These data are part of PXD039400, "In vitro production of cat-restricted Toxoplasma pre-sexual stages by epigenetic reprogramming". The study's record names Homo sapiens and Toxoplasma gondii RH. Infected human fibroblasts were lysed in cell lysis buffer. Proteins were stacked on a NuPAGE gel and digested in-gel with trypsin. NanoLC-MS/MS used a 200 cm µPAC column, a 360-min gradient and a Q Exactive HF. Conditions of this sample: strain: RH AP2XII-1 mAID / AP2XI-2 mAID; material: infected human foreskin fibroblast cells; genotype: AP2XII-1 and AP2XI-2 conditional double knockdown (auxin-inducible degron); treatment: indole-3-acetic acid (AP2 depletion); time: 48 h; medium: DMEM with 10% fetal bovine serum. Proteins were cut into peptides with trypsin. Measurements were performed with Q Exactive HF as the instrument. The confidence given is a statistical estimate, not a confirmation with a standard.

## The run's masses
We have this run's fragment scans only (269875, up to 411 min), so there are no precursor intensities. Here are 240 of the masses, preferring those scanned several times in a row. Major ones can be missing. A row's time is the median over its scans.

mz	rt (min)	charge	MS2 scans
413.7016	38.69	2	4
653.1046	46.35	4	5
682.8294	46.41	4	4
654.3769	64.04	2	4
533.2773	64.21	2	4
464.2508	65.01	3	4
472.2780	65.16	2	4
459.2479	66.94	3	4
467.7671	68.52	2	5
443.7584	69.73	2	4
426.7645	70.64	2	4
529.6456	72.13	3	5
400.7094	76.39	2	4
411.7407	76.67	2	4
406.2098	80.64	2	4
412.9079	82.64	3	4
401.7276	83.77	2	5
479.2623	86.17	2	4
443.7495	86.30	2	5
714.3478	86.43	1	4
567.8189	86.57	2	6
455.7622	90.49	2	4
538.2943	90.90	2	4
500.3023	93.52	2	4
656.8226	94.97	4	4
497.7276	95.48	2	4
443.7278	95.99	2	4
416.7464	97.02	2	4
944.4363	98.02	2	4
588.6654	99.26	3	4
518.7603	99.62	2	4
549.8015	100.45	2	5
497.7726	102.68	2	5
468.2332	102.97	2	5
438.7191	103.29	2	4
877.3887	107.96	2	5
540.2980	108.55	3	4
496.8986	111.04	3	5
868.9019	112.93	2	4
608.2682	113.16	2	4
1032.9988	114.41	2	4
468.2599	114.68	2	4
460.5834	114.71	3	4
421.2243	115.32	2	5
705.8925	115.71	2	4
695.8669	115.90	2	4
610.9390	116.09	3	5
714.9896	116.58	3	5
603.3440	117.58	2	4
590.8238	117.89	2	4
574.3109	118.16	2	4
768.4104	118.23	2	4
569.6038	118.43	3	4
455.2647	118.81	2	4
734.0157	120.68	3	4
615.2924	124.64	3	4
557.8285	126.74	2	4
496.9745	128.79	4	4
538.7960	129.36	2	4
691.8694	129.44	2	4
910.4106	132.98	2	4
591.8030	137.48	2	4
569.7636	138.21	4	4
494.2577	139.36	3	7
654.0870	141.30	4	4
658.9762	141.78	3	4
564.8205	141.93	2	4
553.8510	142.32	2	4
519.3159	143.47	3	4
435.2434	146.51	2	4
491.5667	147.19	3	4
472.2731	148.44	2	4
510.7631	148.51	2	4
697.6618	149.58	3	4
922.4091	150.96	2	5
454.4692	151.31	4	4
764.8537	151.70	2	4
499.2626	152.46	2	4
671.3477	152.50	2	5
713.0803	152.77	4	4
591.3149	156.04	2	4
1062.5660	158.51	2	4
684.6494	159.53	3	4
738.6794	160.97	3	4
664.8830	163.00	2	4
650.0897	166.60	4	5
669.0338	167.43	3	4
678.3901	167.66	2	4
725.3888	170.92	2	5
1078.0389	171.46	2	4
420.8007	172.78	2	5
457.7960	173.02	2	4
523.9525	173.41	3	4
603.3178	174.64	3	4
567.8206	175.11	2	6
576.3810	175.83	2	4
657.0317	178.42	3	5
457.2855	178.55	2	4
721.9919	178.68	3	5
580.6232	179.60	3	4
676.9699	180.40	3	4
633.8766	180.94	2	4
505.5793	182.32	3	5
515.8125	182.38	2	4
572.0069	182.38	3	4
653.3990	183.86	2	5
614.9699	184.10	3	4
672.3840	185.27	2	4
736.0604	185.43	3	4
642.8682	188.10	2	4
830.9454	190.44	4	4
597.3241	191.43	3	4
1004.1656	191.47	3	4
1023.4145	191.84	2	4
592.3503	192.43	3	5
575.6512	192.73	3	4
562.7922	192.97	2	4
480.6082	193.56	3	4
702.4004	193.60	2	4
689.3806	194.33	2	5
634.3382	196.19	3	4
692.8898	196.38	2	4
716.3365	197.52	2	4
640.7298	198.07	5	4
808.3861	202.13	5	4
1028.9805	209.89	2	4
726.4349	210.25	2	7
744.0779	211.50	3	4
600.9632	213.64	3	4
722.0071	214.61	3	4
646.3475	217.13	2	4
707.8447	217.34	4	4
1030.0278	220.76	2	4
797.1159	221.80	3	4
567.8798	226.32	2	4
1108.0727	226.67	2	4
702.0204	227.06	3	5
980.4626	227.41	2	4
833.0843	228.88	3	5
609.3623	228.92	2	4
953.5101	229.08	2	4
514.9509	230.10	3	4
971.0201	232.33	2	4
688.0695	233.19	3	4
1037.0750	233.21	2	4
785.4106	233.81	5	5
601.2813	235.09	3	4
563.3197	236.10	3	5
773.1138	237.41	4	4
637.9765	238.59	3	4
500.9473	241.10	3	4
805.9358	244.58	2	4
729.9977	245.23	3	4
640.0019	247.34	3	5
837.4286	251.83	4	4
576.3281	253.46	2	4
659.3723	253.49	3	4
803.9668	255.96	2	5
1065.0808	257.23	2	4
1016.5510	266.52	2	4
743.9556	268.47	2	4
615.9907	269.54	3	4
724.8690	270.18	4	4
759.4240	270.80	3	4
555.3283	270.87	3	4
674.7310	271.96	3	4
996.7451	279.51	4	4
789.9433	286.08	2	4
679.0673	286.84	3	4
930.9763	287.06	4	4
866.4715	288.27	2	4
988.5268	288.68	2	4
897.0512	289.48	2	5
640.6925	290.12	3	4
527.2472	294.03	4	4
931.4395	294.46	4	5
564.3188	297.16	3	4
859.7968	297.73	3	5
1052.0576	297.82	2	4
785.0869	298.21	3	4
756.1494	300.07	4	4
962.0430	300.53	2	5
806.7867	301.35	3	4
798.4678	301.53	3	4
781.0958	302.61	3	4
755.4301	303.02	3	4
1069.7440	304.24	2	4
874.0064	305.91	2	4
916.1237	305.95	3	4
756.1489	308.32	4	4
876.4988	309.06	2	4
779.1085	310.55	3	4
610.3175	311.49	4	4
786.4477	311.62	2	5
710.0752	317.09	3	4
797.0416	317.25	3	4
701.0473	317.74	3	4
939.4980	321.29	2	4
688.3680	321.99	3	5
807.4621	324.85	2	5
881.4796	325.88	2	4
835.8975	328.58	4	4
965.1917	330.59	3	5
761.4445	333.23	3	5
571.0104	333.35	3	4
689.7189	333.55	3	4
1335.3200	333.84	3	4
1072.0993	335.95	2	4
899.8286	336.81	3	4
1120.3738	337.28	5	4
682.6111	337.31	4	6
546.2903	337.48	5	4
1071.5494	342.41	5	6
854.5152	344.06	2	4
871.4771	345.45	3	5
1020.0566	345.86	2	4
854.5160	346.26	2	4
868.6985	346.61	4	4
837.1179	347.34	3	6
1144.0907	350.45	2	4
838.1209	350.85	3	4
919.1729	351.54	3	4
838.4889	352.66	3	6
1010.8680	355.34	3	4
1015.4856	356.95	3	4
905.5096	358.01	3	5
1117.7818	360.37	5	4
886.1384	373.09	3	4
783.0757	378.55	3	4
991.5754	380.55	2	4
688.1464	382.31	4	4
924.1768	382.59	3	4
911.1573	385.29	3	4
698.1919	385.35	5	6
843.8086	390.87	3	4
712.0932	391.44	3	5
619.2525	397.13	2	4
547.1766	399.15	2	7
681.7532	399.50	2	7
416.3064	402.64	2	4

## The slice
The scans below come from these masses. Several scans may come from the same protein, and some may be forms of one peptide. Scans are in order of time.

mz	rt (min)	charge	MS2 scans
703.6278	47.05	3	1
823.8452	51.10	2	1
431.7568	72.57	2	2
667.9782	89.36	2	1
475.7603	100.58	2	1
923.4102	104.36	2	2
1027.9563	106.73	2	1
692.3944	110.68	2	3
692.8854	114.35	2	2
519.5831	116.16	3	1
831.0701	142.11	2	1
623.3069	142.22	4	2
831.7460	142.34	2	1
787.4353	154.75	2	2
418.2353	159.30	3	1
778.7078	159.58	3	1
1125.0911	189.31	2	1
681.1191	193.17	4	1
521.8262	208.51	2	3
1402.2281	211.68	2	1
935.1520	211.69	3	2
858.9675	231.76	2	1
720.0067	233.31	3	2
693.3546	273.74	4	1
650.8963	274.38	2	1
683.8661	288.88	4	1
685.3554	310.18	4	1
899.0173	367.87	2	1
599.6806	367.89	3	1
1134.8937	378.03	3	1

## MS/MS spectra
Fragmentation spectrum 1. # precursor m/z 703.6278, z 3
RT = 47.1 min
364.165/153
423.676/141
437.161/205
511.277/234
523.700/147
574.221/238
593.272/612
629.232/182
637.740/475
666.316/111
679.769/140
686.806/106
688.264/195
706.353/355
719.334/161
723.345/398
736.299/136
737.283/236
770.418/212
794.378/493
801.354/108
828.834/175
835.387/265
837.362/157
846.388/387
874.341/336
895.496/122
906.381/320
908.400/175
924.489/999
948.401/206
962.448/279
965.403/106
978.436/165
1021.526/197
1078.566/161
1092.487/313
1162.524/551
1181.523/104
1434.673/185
Ranked matches:
  C(+39.99)GVHHYHGDNNELGTAC(+57.02)GK (prob. 0.70)
What each peak is:
y(3)	364.165
y(6)	593.272
y(7)	706.353
y(13)++	686.806
b(4)	437.161
b(5)	574.221
b(6)	737.283
b(7)	874.341
b(9)++	523.700
b(11)++	637.740
b(11)-NH3++	629.232
b(15)-H2O++	828.834

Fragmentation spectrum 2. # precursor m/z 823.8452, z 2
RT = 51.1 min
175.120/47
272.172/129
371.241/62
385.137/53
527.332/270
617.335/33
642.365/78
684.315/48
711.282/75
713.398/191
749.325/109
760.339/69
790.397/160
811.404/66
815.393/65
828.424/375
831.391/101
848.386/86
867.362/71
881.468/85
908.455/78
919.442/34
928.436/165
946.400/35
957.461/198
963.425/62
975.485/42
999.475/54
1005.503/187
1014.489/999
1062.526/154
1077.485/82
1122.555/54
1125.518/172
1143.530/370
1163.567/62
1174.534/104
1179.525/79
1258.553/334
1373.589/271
Ranked matches:
  SADDDEGEDADGVVPR (prob. 0.99)
What each peak is:
y(1)	175.120
y(2)	272.172
y(3)	371.241
y(5)	527.332
y(6)	642.365
y(7)	713.398
y(8)	828.424
y(9)	957.461
y(10)	1014.489
y(11)	1143.530
y(12)	1258.553
y(13)	1373.589
y(8)-NH3	811.404
y(11)-H2O	1125.518

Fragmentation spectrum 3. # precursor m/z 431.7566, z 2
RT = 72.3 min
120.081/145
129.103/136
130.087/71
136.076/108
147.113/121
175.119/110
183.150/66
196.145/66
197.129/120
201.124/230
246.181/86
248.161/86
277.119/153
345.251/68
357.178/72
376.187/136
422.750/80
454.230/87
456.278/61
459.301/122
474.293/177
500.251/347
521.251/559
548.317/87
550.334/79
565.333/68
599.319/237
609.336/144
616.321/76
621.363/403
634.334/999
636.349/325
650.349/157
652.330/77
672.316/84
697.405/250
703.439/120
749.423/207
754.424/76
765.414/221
Ranked matches:
  QIFEVVK (prob. 0.90)
What each peak is:
y(1)	147.113
y(2)	246.181
y(3)	345.251
y(4)	474.293
y(5)	621.363
y(1)-H2O	129.103
y(1)-NH3	130.087
y(4)-H2O	456.278
b(4)-H2O	500.251
b(5)-H2O	599.319
prec-H2O++	422.750
FEV internal	376.187
F immonium	120.081

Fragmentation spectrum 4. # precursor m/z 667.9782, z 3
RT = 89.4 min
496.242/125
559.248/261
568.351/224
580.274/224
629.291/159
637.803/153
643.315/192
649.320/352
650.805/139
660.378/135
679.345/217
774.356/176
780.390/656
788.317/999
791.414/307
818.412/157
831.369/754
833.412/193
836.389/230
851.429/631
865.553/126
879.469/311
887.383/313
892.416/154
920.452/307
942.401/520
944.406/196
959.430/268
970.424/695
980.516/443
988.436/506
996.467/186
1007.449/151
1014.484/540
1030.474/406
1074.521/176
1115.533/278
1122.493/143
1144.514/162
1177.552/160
Ranked matches:
  RSEAN(+0.98)GGDVTYATVEEFR (prob. 0.40)
What each peak is:
y(4)	580.274
y(5)	679.345
y(6)	780.390
y(7)	851.429
y(8)	1014.484
y(9)	1115.533
b(5)	559.248
b(8)	788.317
b(9)	887.383
b(10)	988.436
y(7)-H2O	833.412
y(8)-H2O	996.467
b(10)-H2O	970.424

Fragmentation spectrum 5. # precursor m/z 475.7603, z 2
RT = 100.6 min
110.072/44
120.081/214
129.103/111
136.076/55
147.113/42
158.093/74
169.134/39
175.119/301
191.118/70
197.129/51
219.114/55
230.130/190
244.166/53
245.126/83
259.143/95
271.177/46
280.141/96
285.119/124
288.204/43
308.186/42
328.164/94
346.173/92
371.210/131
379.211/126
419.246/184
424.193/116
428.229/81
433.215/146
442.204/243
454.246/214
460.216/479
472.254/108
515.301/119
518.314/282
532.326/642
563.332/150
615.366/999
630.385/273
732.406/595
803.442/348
Ranked matches:
  FAAEPFLR (prob. 0.99)
What each peak is:
y(1)	175.119
y(2)	288.204
y(4)	532.326
y(6)	732.406
y(7)	803.442
b(2)	219.114
y(1)-NH3	158.093
y(2)-NH3	271.177
y(4)-NH3	515.301
a(2)	191.118
F immonium	120.081

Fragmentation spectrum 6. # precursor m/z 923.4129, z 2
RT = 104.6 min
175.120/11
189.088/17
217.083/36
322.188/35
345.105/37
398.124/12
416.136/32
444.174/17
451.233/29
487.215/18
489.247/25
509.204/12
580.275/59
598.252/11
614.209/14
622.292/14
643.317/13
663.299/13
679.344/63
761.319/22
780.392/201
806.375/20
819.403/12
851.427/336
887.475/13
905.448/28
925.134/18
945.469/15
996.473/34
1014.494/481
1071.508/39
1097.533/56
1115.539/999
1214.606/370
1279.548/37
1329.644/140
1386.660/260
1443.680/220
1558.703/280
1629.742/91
Ranked matches:
  SEAN(+0.98)GGDVTYATVEEFR (prob. 0.99)
What each peak is:
y(1)	175.120
y(2)	322.188
y(3)	451.233
y(4)	580.275
y(5)	679.344
y(6)	780.392
y(7)	851.427
y(8)	1014.494
y(9)	1115.539
y(10)	1214.606
y(11)	1329.644
y(12)	1386.660
y(13)	1443.680
y(14)	1558.703
y(15)	1629.742
b(2)	217.083
y(8)-H2O	996.473
y(9)-H2O	1097.533
y(15)-H2O++	806.375
b(7)-H2O	614.209
a(2)	189.088
N(+0.98)GGD internal	345.105

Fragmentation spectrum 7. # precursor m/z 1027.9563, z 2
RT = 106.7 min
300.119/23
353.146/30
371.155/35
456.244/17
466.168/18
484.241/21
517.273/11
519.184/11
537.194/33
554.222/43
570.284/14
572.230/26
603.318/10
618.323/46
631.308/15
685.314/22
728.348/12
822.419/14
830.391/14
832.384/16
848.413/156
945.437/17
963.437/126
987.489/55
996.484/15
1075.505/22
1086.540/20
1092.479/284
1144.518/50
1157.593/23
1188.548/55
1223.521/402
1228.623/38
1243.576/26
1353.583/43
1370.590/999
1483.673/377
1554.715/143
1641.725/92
Ranked matches:
  SNPDSAIFMEDTETEVNR (prob. 0.99)
What each peak is:
y(4)	517.273
y(5)	618.323
y(7)	848.413
y(10)	1223.521
y(11)	1370.590
y(12)	1483.673
y(13)	1554.715
y(14)	1641.725
b(6)	572.230
b(7)	685.314
b(8)	832.384
b(10)	1092.479
y(7)-H2O	830.391
y(8)-H2O	945.437
b(6)-H2O	554.222
PDS internal	300.119
PDSA internal	371.155
PDSAI internal	484.241
PDSAIF internal	631.308

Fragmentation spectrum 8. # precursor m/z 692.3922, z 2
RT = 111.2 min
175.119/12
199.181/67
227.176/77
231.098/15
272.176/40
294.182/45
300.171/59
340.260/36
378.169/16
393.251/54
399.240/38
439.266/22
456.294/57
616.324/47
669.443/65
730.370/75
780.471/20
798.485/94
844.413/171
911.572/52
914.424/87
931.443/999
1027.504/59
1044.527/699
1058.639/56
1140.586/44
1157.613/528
Ranked matches:
  LIIISNNC(+57.02)PALR (prob. 0.99)
What each peak is:
y(1)	175.119
y(4)	456.294
y(5)	616.324
y(6)	730.370
y(7)	844.413
y(8)	931.443
y(9)	1044.527
y(10)	1157.613
b(2)	227.176
b(3)	340.260
y(4)-NH3	439.266
y(8)-NH3	914.424
y(9)-NH3	1027.504
y(10)-NH3	1140.586
a(2)	199.181

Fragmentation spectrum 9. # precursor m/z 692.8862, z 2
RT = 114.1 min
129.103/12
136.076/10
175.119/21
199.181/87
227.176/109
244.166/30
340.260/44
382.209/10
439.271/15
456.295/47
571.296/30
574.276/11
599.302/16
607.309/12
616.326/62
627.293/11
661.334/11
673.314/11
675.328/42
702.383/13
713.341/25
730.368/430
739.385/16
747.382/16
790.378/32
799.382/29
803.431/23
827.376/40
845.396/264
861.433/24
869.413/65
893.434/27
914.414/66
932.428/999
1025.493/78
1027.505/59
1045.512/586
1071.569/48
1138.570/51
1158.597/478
Against scan 8, this peptide measures about 0.99 Da heavier. The peaks in common include that scan's b(2), b(3), y(1), y(4), y(5) and y(6). Shifted by that mass: scan 8's y(7) to 845.396, y(8) to 932.428, y(9) to 1045.512, y(10) to 1158.597.
Ranked matches:
  LIIISN(+0.98)NC(+57.02)PALR (prob. 0.99)
What each peak is:
y(1)	175.119
y(4)	456.295
y(5)	616.326
y(6)	730.368
y(7)	845.396
y(8)	932.428
y(9)	1045.512
y(10)	1158.597
b(2)	227.176
b(3)	340.260
y(4)-NH3	439.271
y(5)-NH3	599.302
y(6)-NH3	713.341
y(8)-H2O	914.414
y(9)-H2O	1027.505
a(2)	199.181

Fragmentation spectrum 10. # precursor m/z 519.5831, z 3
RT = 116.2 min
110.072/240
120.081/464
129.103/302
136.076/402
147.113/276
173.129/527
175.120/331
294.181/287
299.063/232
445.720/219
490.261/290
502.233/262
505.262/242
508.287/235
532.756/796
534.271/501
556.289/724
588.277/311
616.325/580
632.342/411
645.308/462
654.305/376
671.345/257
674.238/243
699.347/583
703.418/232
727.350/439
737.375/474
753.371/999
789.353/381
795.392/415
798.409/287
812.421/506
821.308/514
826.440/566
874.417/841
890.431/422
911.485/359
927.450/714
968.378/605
Ranked matches:
  SIYEHEDFFLEK (prob. 0.90)
What each peak is:
y(1)	147.113
y(6)	798.409
y(7)	927.450
y(8)++	532.756
y(1)-H2O	129.103
y(9)-H2O++	588.277
a(2)	173.129
H immonium	110.072
F immonium	120.081
Y immonium	136.076

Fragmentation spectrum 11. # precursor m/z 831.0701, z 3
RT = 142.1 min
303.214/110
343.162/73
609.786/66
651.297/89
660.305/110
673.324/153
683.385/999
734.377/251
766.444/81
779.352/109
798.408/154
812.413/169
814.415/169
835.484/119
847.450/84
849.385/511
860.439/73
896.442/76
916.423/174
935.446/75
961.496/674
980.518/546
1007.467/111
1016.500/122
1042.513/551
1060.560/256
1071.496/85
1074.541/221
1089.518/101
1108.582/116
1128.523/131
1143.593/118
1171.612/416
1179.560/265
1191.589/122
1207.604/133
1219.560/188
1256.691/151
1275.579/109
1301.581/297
Ranked matches:
  FFGPSHHFGGFTPLYDPAPDKR at M+1 (prob. 0.90)
What each peak is:
y(2)	303.214
y(6)	683.385
y(7)	798.408
y(9)	1074.541
y(10)	1171.612
b(10)	1071.496
b(11)++	609.786
b(12)++	660.305
y(20)-H2O++	1089.518
b(12)-H2O	1301.581
b(12)-H2O++	651.297

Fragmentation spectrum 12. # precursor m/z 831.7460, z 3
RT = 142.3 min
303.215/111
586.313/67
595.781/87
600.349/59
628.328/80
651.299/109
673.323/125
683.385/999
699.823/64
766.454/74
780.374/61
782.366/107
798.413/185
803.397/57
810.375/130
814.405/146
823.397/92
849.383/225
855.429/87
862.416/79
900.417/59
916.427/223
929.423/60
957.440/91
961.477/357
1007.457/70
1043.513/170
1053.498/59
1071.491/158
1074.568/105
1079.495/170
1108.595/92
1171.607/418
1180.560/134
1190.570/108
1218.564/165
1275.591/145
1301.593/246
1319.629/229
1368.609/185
Ranked matches:
  FFGPSHHFGGFTPLYDPAPDKR at M+3 (prob. 0.99)
What each peak is:
y(2)	303.215
y(6)	683.385
y(7)	798.413
y(8)	961.477
y(9)	1074.568
y(10)	1171.607
y(10)++	586.313
b(6)	673.323
b(7)	810.375
b(8)	957.440
b(10)	1071.491
b(11)	1218.564
b(12)	1319.629
y(11)-NH3++	628.328
b(12)-H2O	1301.593
b(12)-H2O++	651.299
b(13)-H2O++	699.823

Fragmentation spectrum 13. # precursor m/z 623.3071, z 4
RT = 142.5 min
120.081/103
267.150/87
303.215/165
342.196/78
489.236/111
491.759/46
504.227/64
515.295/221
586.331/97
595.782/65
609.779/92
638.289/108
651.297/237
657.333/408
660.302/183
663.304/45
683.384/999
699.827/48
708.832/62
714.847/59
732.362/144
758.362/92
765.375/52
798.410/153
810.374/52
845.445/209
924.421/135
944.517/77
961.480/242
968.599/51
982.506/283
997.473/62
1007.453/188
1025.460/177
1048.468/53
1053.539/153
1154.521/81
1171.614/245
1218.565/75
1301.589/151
Ranked matches:
  FFGPSHHFGGFTPLYDPAPDKR (prob. 0.90)
What each peak is:
y(2)	303.215
y(4)	515.295
y(5)	586.331
y(6)	683.384
y(6)++	342.196
y(7)	798.410
y(8)	961.480
y(10)	1171.614
b(7)	810.374
b(11)	1218.565
b(11)++	609.779
b(12)++	660.302
b(13)++	708.832
b(14)++	765.375
b(12)-H2O	1301.589
b(12)-H2O++	651.297
b(13)-H2O++	699.827
a(2)	267.150
PLYD internal	489.236
PSHHFG internal	663.304
F immonium	120.081

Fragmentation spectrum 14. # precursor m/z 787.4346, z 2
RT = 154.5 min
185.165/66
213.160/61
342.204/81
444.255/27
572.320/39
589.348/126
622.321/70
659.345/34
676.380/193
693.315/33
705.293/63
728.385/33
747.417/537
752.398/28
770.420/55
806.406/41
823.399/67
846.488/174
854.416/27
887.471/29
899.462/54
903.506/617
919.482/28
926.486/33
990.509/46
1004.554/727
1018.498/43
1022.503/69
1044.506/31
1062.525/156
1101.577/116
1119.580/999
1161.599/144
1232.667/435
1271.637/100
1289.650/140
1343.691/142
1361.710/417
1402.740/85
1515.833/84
Ranked matches:
  LVELDTGVASPVFAR (prob. 0.99)
What each peak is:
y(5)	589.348
y(6)	676.380
y(7)	747.417
y(8)	846.488
y(9)	903.506
y(10)	1004.554
y(11)	1119.580
y(12)	1232.667
y(13)	1361.710
b(2)	213.160
b(3)	342.204
b(7)	728.385
y(5)-NH3	572.320
y(11)-H2O	1101.577
y(13)-H2O	1343.691
a(2)	185.165

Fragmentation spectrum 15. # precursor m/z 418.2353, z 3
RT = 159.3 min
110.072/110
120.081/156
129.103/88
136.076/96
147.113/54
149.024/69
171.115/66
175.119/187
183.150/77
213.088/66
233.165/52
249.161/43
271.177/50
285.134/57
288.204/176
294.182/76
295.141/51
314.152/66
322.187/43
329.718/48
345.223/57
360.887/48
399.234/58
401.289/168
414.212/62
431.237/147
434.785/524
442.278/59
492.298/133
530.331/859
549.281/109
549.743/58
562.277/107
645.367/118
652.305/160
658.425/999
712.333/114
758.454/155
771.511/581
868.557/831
Ranked matches:
  DGPDPLKELLR (prob. 0.99)
What each peak is:
y(1)	175.119
y(2)	288.204
y(3)	401.289
y(4)	530.331
y(5)	658.425
y(5)++	329.718
y(6)	771.511
y(7)	868.557
y(7)++	434.785
y(8)++	492.298
y(9)+++	360.887
y(2)-NH3	271.177
PD internal	213.088

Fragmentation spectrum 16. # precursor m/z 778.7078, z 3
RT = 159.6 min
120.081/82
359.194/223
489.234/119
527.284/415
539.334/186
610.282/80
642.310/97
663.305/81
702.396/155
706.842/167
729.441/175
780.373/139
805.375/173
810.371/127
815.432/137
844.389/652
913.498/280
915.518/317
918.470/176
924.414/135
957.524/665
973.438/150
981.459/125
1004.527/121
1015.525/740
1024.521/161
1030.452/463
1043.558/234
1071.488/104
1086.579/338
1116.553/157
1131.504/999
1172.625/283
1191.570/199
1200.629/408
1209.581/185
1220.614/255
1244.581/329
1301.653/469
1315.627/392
Compared with scan 13, this peptide measures about 156.10 Da lighter. The peaks in common include scan 13's b(7). Moved by the same mass: scan 13's y(4) to 359.194 (y(3) here), y(6) to 527.284 (y(5) here), y(7) to 642.310 (y(6) here), y(8) to 805.375 (y(7) here).
Ranked matches:
  FFGPSHHFGGFTPLYDPAPDK (prob. 0.90)
What each peak is:
y(3)	359.194
y(5)	527.284
y(6)	642.310
y(7)	805.375
y(10)	1116.553
b(7)	810.371
b(10)	1071.488
PLYD internal	489.234
PSHHFG internal	663.305
F immonium	120.081

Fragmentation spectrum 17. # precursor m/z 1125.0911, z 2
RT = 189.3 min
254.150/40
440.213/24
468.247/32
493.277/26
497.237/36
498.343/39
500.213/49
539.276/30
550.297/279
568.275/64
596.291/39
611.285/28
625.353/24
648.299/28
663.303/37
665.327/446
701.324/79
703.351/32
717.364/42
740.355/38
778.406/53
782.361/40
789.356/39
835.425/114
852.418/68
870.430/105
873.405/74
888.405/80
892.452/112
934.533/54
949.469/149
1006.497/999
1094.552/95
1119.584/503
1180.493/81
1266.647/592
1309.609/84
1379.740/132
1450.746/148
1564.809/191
Ranked matches:
  VATVDAGANALFIGGGGLN(+0.98)GQFAK (prob. 0.99)
What each peak is:
y(4)	493.277
y(5)	550.297
y(6)	665.327
y(7)	778.406
y(8)	835.425
y(9)	892.452
y(10)	949.469
y(11)	1006.497
y(12)	1119.584
y(13)	1266.647
y(14)	1379.740
y(15)	1450.746
y(16)	1564.809
b(10)	870.430
y(6)-NH3	648.299
y(15)-NH3++	717.364
b(3)-H2O	254.150
b(5)-H2O	468.247
b(6)-H2O	539.276
b(9)-NH3	782.361
b(10)-H2O	852.418

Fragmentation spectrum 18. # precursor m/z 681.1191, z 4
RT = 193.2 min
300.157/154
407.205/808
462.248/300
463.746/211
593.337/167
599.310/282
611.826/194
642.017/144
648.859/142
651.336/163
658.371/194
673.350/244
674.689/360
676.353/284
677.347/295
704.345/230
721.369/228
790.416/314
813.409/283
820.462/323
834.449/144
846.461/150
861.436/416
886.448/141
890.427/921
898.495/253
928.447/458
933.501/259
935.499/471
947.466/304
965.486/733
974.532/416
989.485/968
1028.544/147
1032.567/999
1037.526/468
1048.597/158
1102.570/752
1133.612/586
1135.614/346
Ranked matches:
  HNPLHVDILGQAGVHTPETGLLFQK (prob. 0.90)
What each peak is:
y(9)	1032.567
y(10)	1133.612
y(17)++	898.495
b(4)	462.248
b(5)	599.310
b(5)++	300.157
b(7)	813.409
b(7)++	407.205
b(8)++	463.746
b(20)++	1037.526

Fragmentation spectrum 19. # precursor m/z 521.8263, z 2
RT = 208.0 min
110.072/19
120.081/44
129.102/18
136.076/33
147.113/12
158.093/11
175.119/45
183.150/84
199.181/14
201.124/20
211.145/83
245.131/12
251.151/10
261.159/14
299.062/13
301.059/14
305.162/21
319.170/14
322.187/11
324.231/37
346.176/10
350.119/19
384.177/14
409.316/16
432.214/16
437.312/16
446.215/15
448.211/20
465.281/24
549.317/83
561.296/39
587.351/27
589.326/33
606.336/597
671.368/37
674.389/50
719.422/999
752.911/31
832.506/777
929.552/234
Ranked matches:
  LPLLGGGIFR (prob. 0.99)
What each peak is:
y(1)	175.119
y(2)	322.187
y(5)	549.317
y(6)	606.336
y(7)	719.422
y(8)	832.506
y(9)	929.552
y(9)++	465.281
b(2)	211.145
b(3)	324.231
b(4)	437.312
y(1)-NH3	158.093
y(2)-NH3	305.162
a(2)	183.150
a(4)	409.316
IF internal	261.159
F immonium	120.081

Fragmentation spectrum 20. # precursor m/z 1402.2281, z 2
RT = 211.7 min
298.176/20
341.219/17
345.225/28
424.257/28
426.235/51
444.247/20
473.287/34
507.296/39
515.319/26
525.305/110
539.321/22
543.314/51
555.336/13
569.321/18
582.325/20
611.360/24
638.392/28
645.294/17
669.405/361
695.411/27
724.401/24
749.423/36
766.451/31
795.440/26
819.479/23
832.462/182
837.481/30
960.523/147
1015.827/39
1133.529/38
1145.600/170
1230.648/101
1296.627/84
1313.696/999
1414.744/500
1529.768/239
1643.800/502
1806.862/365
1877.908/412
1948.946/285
Ranked matches:
  TTIAGVIGAAAAYNDTPAGQQYPVQGLR (prob. 0.99)
What each peak is:
y(3)	345.225
y(4)	473.287
y(6)	669.405
y(7)	832.462
y(8)	960.523
y(10)	1145.600
y(12)	1313.696
y(13)	1414.744
y(14)	1529.768
y(15)	1643.800
y(16)	1806.862
y(17)	1877.908
y(18)	1948.946
b(5)	444.247
b(6)	543.314
b(3)-H2O	298.176
b(5)-H2O	426.235
b(6)-H2O	525.305
b(7)-H2O	638.392
b(8)-H2O	695.411
b(9)-H2O	766.451
b(10)-H2O	837.481
a(6)	515.319
IAGV internal	341.219
PAGQQY internal	645.294

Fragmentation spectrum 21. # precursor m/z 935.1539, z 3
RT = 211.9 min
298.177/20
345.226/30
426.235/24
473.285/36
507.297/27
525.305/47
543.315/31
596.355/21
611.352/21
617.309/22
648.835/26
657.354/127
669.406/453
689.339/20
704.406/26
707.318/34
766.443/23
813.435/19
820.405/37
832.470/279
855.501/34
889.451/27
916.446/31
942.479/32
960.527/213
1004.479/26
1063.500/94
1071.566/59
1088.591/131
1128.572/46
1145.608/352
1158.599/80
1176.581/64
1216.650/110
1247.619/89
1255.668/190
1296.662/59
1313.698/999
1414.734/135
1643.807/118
The same neutral mass as scan 20, in a different charge state and at about the same time. Recurring here: that scan's y(3), y(4), y(6), y(7), y(8), y(10), y(12) and y(15).
Ranked matches:
  TTIAGVIGAAAAYNDTPAGQQYPVQGLR (prob. 0.90)
What each peak is:
y(3)	345.226
y(4)	473.285
y(6)	669.406
y(7)	832.470
y(8)	960.527
y(9)	1088.591
y(10)	1145.608
y(11)	1216.650
y(12)	1313.698
y(12)++	657.354
y(15)	1643.807
b(6)	543.315
b(10)	855.501
y(9)-NH3	1071.566
y(10)-NH3	1128.572
y(12)-NH3	1296.662
y(12)-NH3++	648.835
b(3)-H2O	298.177
b(5)-H2O	426.235
b(6)-H2O	525.305
b(9)-H2O	766.443

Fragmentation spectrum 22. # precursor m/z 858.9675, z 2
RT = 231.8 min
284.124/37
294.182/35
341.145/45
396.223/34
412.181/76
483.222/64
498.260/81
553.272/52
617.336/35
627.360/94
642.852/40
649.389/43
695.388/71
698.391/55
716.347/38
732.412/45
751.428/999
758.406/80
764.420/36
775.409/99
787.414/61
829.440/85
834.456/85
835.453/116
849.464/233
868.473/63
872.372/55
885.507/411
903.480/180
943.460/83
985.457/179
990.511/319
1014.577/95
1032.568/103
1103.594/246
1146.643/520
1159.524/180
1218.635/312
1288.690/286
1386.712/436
Ranked matches:
  QGTAAAAPTLADFILEK (prob. 0.90)
What each peak is:
y(5)	649.389
y(6)	764.420
y(7)	835.453
y(10)	1146.643
y(12)	1288.690
y(9)-NH3	1032.568
b(4)-NH3	341.145
b(5)-NH3	412.181
b(6)-NH3	483.222
b(7)-H2O	553.272

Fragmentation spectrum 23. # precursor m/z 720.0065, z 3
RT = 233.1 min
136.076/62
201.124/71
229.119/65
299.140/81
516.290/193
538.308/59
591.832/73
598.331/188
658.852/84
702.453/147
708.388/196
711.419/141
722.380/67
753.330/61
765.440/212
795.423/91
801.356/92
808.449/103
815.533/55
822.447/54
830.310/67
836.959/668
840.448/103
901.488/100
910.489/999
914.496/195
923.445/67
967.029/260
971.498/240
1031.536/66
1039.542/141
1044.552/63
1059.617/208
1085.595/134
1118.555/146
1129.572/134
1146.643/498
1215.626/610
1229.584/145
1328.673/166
Ranked matches:
  YYEC(+57.02)DVLPFMEIGSVAHK (prob. 0.90)
What each peak is:
y(6)	598.331
y(7)	711.419
y(8)	840.448
y(9)	971.498
y(10)	1118.555
y(11)	1215.626
b(6)	830.310
y(8)-H2O	822.447
a(2)	299.140
Y immonium	136.076

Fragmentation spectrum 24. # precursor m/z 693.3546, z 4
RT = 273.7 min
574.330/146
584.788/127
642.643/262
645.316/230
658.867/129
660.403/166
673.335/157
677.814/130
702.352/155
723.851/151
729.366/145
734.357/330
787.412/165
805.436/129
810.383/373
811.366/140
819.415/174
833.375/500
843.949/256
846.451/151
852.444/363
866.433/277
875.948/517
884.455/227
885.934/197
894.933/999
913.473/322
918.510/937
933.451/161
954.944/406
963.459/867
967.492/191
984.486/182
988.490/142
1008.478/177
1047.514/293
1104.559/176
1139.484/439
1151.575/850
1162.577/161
Ranked matches:
  ETAAVIFLHGLGDTGHSW(+31.99)ADALSTIR (prob. 0.35)
What each peak is:
y(6)	660.403
y(10)	1151.575
y(12)++	673.335
y(13)++	723.851
y(16)++	866.433
y(17)++	894.933
y(18)++	963.459
y(18)+++	642.643
y(20)+++	729.366
y(9)-NH3	1047.514
y(17)-H2O++	885.934
y(18)-NH3++	954.944

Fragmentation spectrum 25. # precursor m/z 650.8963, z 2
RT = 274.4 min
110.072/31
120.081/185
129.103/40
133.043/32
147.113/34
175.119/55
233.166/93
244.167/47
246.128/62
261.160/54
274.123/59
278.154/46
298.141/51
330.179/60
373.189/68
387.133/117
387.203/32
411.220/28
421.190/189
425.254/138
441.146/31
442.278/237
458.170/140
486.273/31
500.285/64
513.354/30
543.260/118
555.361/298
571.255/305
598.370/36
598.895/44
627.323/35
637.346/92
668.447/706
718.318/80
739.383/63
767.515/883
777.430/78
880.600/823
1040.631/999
Ranked matches:
  FLC(+57.02)LVLLPAVR (prob. 0.99)
What each peak is:
y(1)	175.119
y(4)	442.278
y(5)	555.361
y(6)	668.447
y(7)	767.515
y(8)	880.600
y(9)	1040.631
b(2)	261.160
b(3)	421.190
y(4)-NH3	425.254
a(2)	233.166
LC(+57.02)-CO internal	246.128
LC(+57.02) internal	274.123
C(+57.02)LV internal	373.189
LC(+57.02)LV internal	486.273
F immonium	120.081
C(cam) immonium	133.043

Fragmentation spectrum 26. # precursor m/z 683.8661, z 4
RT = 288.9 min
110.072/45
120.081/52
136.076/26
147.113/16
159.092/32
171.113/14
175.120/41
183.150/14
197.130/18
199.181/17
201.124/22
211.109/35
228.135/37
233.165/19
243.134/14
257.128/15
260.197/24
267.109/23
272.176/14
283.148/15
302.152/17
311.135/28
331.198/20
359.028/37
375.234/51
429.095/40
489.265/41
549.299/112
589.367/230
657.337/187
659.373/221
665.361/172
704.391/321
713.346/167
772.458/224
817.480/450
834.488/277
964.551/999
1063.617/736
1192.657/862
Ranked matches:
  VQQAQDLDHIIAAHEVFLDTIISR (prob. 0.90)
What each peak is:
y(1)	175.120
y(3)	375.234
y(5)	589.367
y(6)	704.391
y(7)	817.480
y(8)	964.551
y(9)	1063.617
y(10)	1192.657
y(11)++	665.361
b(2)	228.135
b(2)-NH3	211.109
IS internal	201.124
HE internal	267.109
H immonium	110.072
F immonium	120.081

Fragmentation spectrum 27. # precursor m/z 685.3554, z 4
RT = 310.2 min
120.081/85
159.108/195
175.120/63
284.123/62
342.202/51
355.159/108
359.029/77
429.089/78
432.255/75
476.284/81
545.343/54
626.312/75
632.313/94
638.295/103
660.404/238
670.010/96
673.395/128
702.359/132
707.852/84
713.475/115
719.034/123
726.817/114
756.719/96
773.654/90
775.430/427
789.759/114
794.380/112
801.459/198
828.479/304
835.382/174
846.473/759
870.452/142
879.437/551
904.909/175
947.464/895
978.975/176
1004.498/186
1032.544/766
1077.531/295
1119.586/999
Ranked matches:
  ETAAVIFLHGLGDTGHSWADALSTIR (prob. 0.90)
What each peak is:
y(1)	175.120
y(4)	476.284
y(6)	660.404
y(7)	775.430
y(8)	846.473
y(9)	1032.544
y(10)	1119.586
y(13)++	707.852
y(18)++	947.464
y(20)++	1077.531
y(25)+++	870.452
b(3)-H2O	284.123
b(4)-H2O	355.159
F immonium	120.081

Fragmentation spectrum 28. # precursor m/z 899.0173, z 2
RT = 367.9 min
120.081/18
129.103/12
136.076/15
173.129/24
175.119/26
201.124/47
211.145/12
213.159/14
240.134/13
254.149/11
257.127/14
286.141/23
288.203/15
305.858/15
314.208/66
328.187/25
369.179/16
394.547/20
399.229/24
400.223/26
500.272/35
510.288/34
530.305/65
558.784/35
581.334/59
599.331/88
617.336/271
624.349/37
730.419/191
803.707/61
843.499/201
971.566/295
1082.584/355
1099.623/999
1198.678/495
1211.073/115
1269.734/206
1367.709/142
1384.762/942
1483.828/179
Ranked matches:
  SLLVDAVQQLLSGANLR (prob. 0.99)
What each peak is:
y(1)	175.119
y(2)	288.203
y(5)	530.305
y(6)	617.336
y(7)	730.419
y(8)	843.499
y(9)	971.566
y(10)	1099.623
y(12)	1269.734
y(13)	1384.762
y(14)	1483.828
b(2)	201.124
b(3)	314.208
b(5)-H2O	510.288
b(6)-H2O	581.334
a(2)	173.129
LV internal	213.159
QQ internal	257.127
VDA internal	286.141
LVD internal	328.187

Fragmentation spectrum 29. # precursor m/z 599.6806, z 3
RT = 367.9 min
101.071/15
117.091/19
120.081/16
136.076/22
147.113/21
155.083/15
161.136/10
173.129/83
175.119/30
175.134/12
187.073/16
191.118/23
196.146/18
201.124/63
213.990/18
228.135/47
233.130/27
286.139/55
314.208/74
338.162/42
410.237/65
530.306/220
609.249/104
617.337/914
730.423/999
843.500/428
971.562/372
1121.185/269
Same neutral mass as scan 28, in a different charge state and at about the same time. The peaks in common include that scan's b(2), b(3), y(1), y(5), y(6), y(7), y(8) and y(9).
Ranked matches:
  SLLVDAVQQLLSGANLR (prob. 0.99)
What each peak is:
y(1)	175.119
y(5)	530.306
y(6)	617.337
y(7)	730.423
y(8)	843.500
y(9)	971.562
b(2)	201.124
b(3)	314.208
a(2)	173.129
DA internal	187.073
VQ internal	228.135
VDA internal	286.139
Q immonium	101.071

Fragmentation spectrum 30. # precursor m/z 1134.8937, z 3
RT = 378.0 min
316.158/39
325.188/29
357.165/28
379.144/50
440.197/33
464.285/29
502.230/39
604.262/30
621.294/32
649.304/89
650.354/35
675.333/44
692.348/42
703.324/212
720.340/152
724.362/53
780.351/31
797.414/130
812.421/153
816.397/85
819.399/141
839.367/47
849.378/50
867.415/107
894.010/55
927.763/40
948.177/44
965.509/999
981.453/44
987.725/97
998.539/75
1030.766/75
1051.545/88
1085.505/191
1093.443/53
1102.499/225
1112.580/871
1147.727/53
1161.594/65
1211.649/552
Ranked matches:
  AFC(+57.02)PAGVIDGNPC(+57.02)VTYVEQLVFPAFGEFAVK (prob. 0.90)
What each peak is:
y(4)	464.285
y(6)	650.354
y(7)	797.414
y(9)	965.509
y(10)	1112.580
y(11)	1211.649
b(3)	379.144
b(6)	604.262
b(7)	703.324
b(8)	816.397
b(11)	1102.499
a(7)	675.333
PAGV internal	325.188
PAFGE internal	502.230
PC(+57.02)VTYV internal	720.340

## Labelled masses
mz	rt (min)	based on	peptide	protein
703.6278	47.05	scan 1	C(+39.99)GVHHYHGDNNELGTAC(+57.02)GK (uncertain)	60S ribosomal protein L30, putative (B9PGL1), if the peptide is right
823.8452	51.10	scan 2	SADDDEGEDADGVVPR	Bystin protein (B9PNQ3)
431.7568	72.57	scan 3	QIFEVVK	-
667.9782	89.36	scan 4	RSEAN(+0.98)GGDVTYATVEEFR (only a guess)	tyrosine--tRNA ligase (A0A125YTE0), if the peptide is right
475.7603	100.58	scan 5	FAAEPFLR	Uncharacterized protein (B9QND3)
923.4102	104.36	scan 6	SEAN(+0.98)GGDVTYATVEEFR	tyrosine--tRNA ligase (A0A125YTE0)
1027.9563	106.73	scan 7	SNPDSAIFMEDTETEVNR	tyrosine--tRNA ligase (A0A125YTE0)
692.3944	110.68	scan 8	LIIISNNC(+57.02)PALR	60S ribosomal protein L30, putative (B9PGL1)
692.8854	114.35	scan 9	LIIISN(+0.98)NC(+57.02)PALR	60S ribosomal protein L30, putative (B9PGL1)
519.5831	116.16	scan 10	SIYEHEDFFLEK	Uncharacterized protein (B9QND3)
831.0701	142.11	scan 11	FFGPSHHFGGFTPLYDPAPDKR at M+1	MAF1b1
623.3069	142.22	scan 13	FFGPSHHFGGFTPLYDPAPDKR	MAF1b1
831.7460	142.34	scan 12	FFGPSHHFGGFTPLYDPAPDKR at M+3	MAF1b1
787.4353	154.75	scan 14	LVELDTGVASPVFAR	MAF1b1 (or a close relative)
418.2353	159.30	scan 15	DGPDPLKELLR	Uncharacterized protein (B9QND3)
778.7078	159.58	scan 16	FFGPSHHFGGFTPLYDPAPDK	MAF1b1
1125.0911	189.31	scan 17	VATVDAGANALFIGGGGLN(+0.98)GQFAK	MAF1b1 (or a close relative)
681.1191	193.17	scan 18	HNPLHVDILGQAGVHTPETGLLFQK	Bystin protein (B9PNQ3)
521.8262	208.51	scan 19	LPLLGGGIFR	MAF1b1
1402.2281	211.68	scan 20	TTIAGVIGAAAAYNDTPAGQQYPVQGLR	MAF1b1
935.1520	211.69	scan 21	TTIAGVIGAAAAYNDTPAGQQYPVQGLR	MAF1b1
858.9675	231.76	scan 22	QGTAAAAPTLADFILEK	Bystin protein (B9PNQ3)
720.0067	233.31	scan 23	YYEC(+57.02)DVLPFMEIGSVAHK	WLS
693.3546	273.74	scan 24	ETAAVIFLHGLGDTGHSW(+31.99)ADALSTIR (only a guess)	LYPLA2, if the peptide is right
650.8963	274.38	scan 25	FLC(+57.02)LVLLPAVR	Bystin protein (B9PNQ3)
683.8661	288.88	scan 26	VQQAQDLDHIIAAHEVFLDTIISR	TUBGCP3
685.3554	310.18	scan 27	ETAAVIFLHGLGDTGHSWADALSTIR	LYPLA2
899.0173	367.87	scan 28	SLLVDAVQQLLSGANLR	Uncharacterized protein (B9QND3)
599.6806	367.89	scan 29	SLLVDAVQQLLSGANLR	Uncharacterized protein (B9QND3)
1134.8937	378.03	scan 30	AFC(+57.02)PAGVIDGNPC(+57.02)VTYVEQLVFPAFGEFAVK	tyrosine--tRNA ligase (A0A125YTE0)

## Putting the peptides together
- Scans 2, 18, 22 and 25: 4 peptides of Bystin protein (TGVEG_238240, B9PNQ3, Toxoplasma gondii). These scans cover residues 15-39, 52-67, 138-154 and 250-260 of its 453 residues.
- Scans 5, 10, 15, 28 and 29: 4 peptides of Uncharacterized protein (BN1205_031710, B9QND3, Toxoplasma gondii). These scans cover residues 474-490, 832-842, 1071-1082 and 1956-1963 of its 1975 residues.
- Scans 6, 7 and 30: 3 peptides of tyrosine--tRNA ligase (TGVEG_251880, A0A125YTE0, Toxoplasma gondii). These scans cover residues 418-435, 440-470 and 472-488 of its 540 residues. Scan 4 may belong here too.
- Scans 11, 12, 13, 14, 16, 17, 19, 20 and 21: 6 peptides of Mitochondrial association factor 1 form b1 (MAF1b1, A0A140H546, Toxoplasma gondii). These scans cover residues 188-233, 273-287 and 353-390 of its 446 residues. 2 of the peptides could also come from a close relative.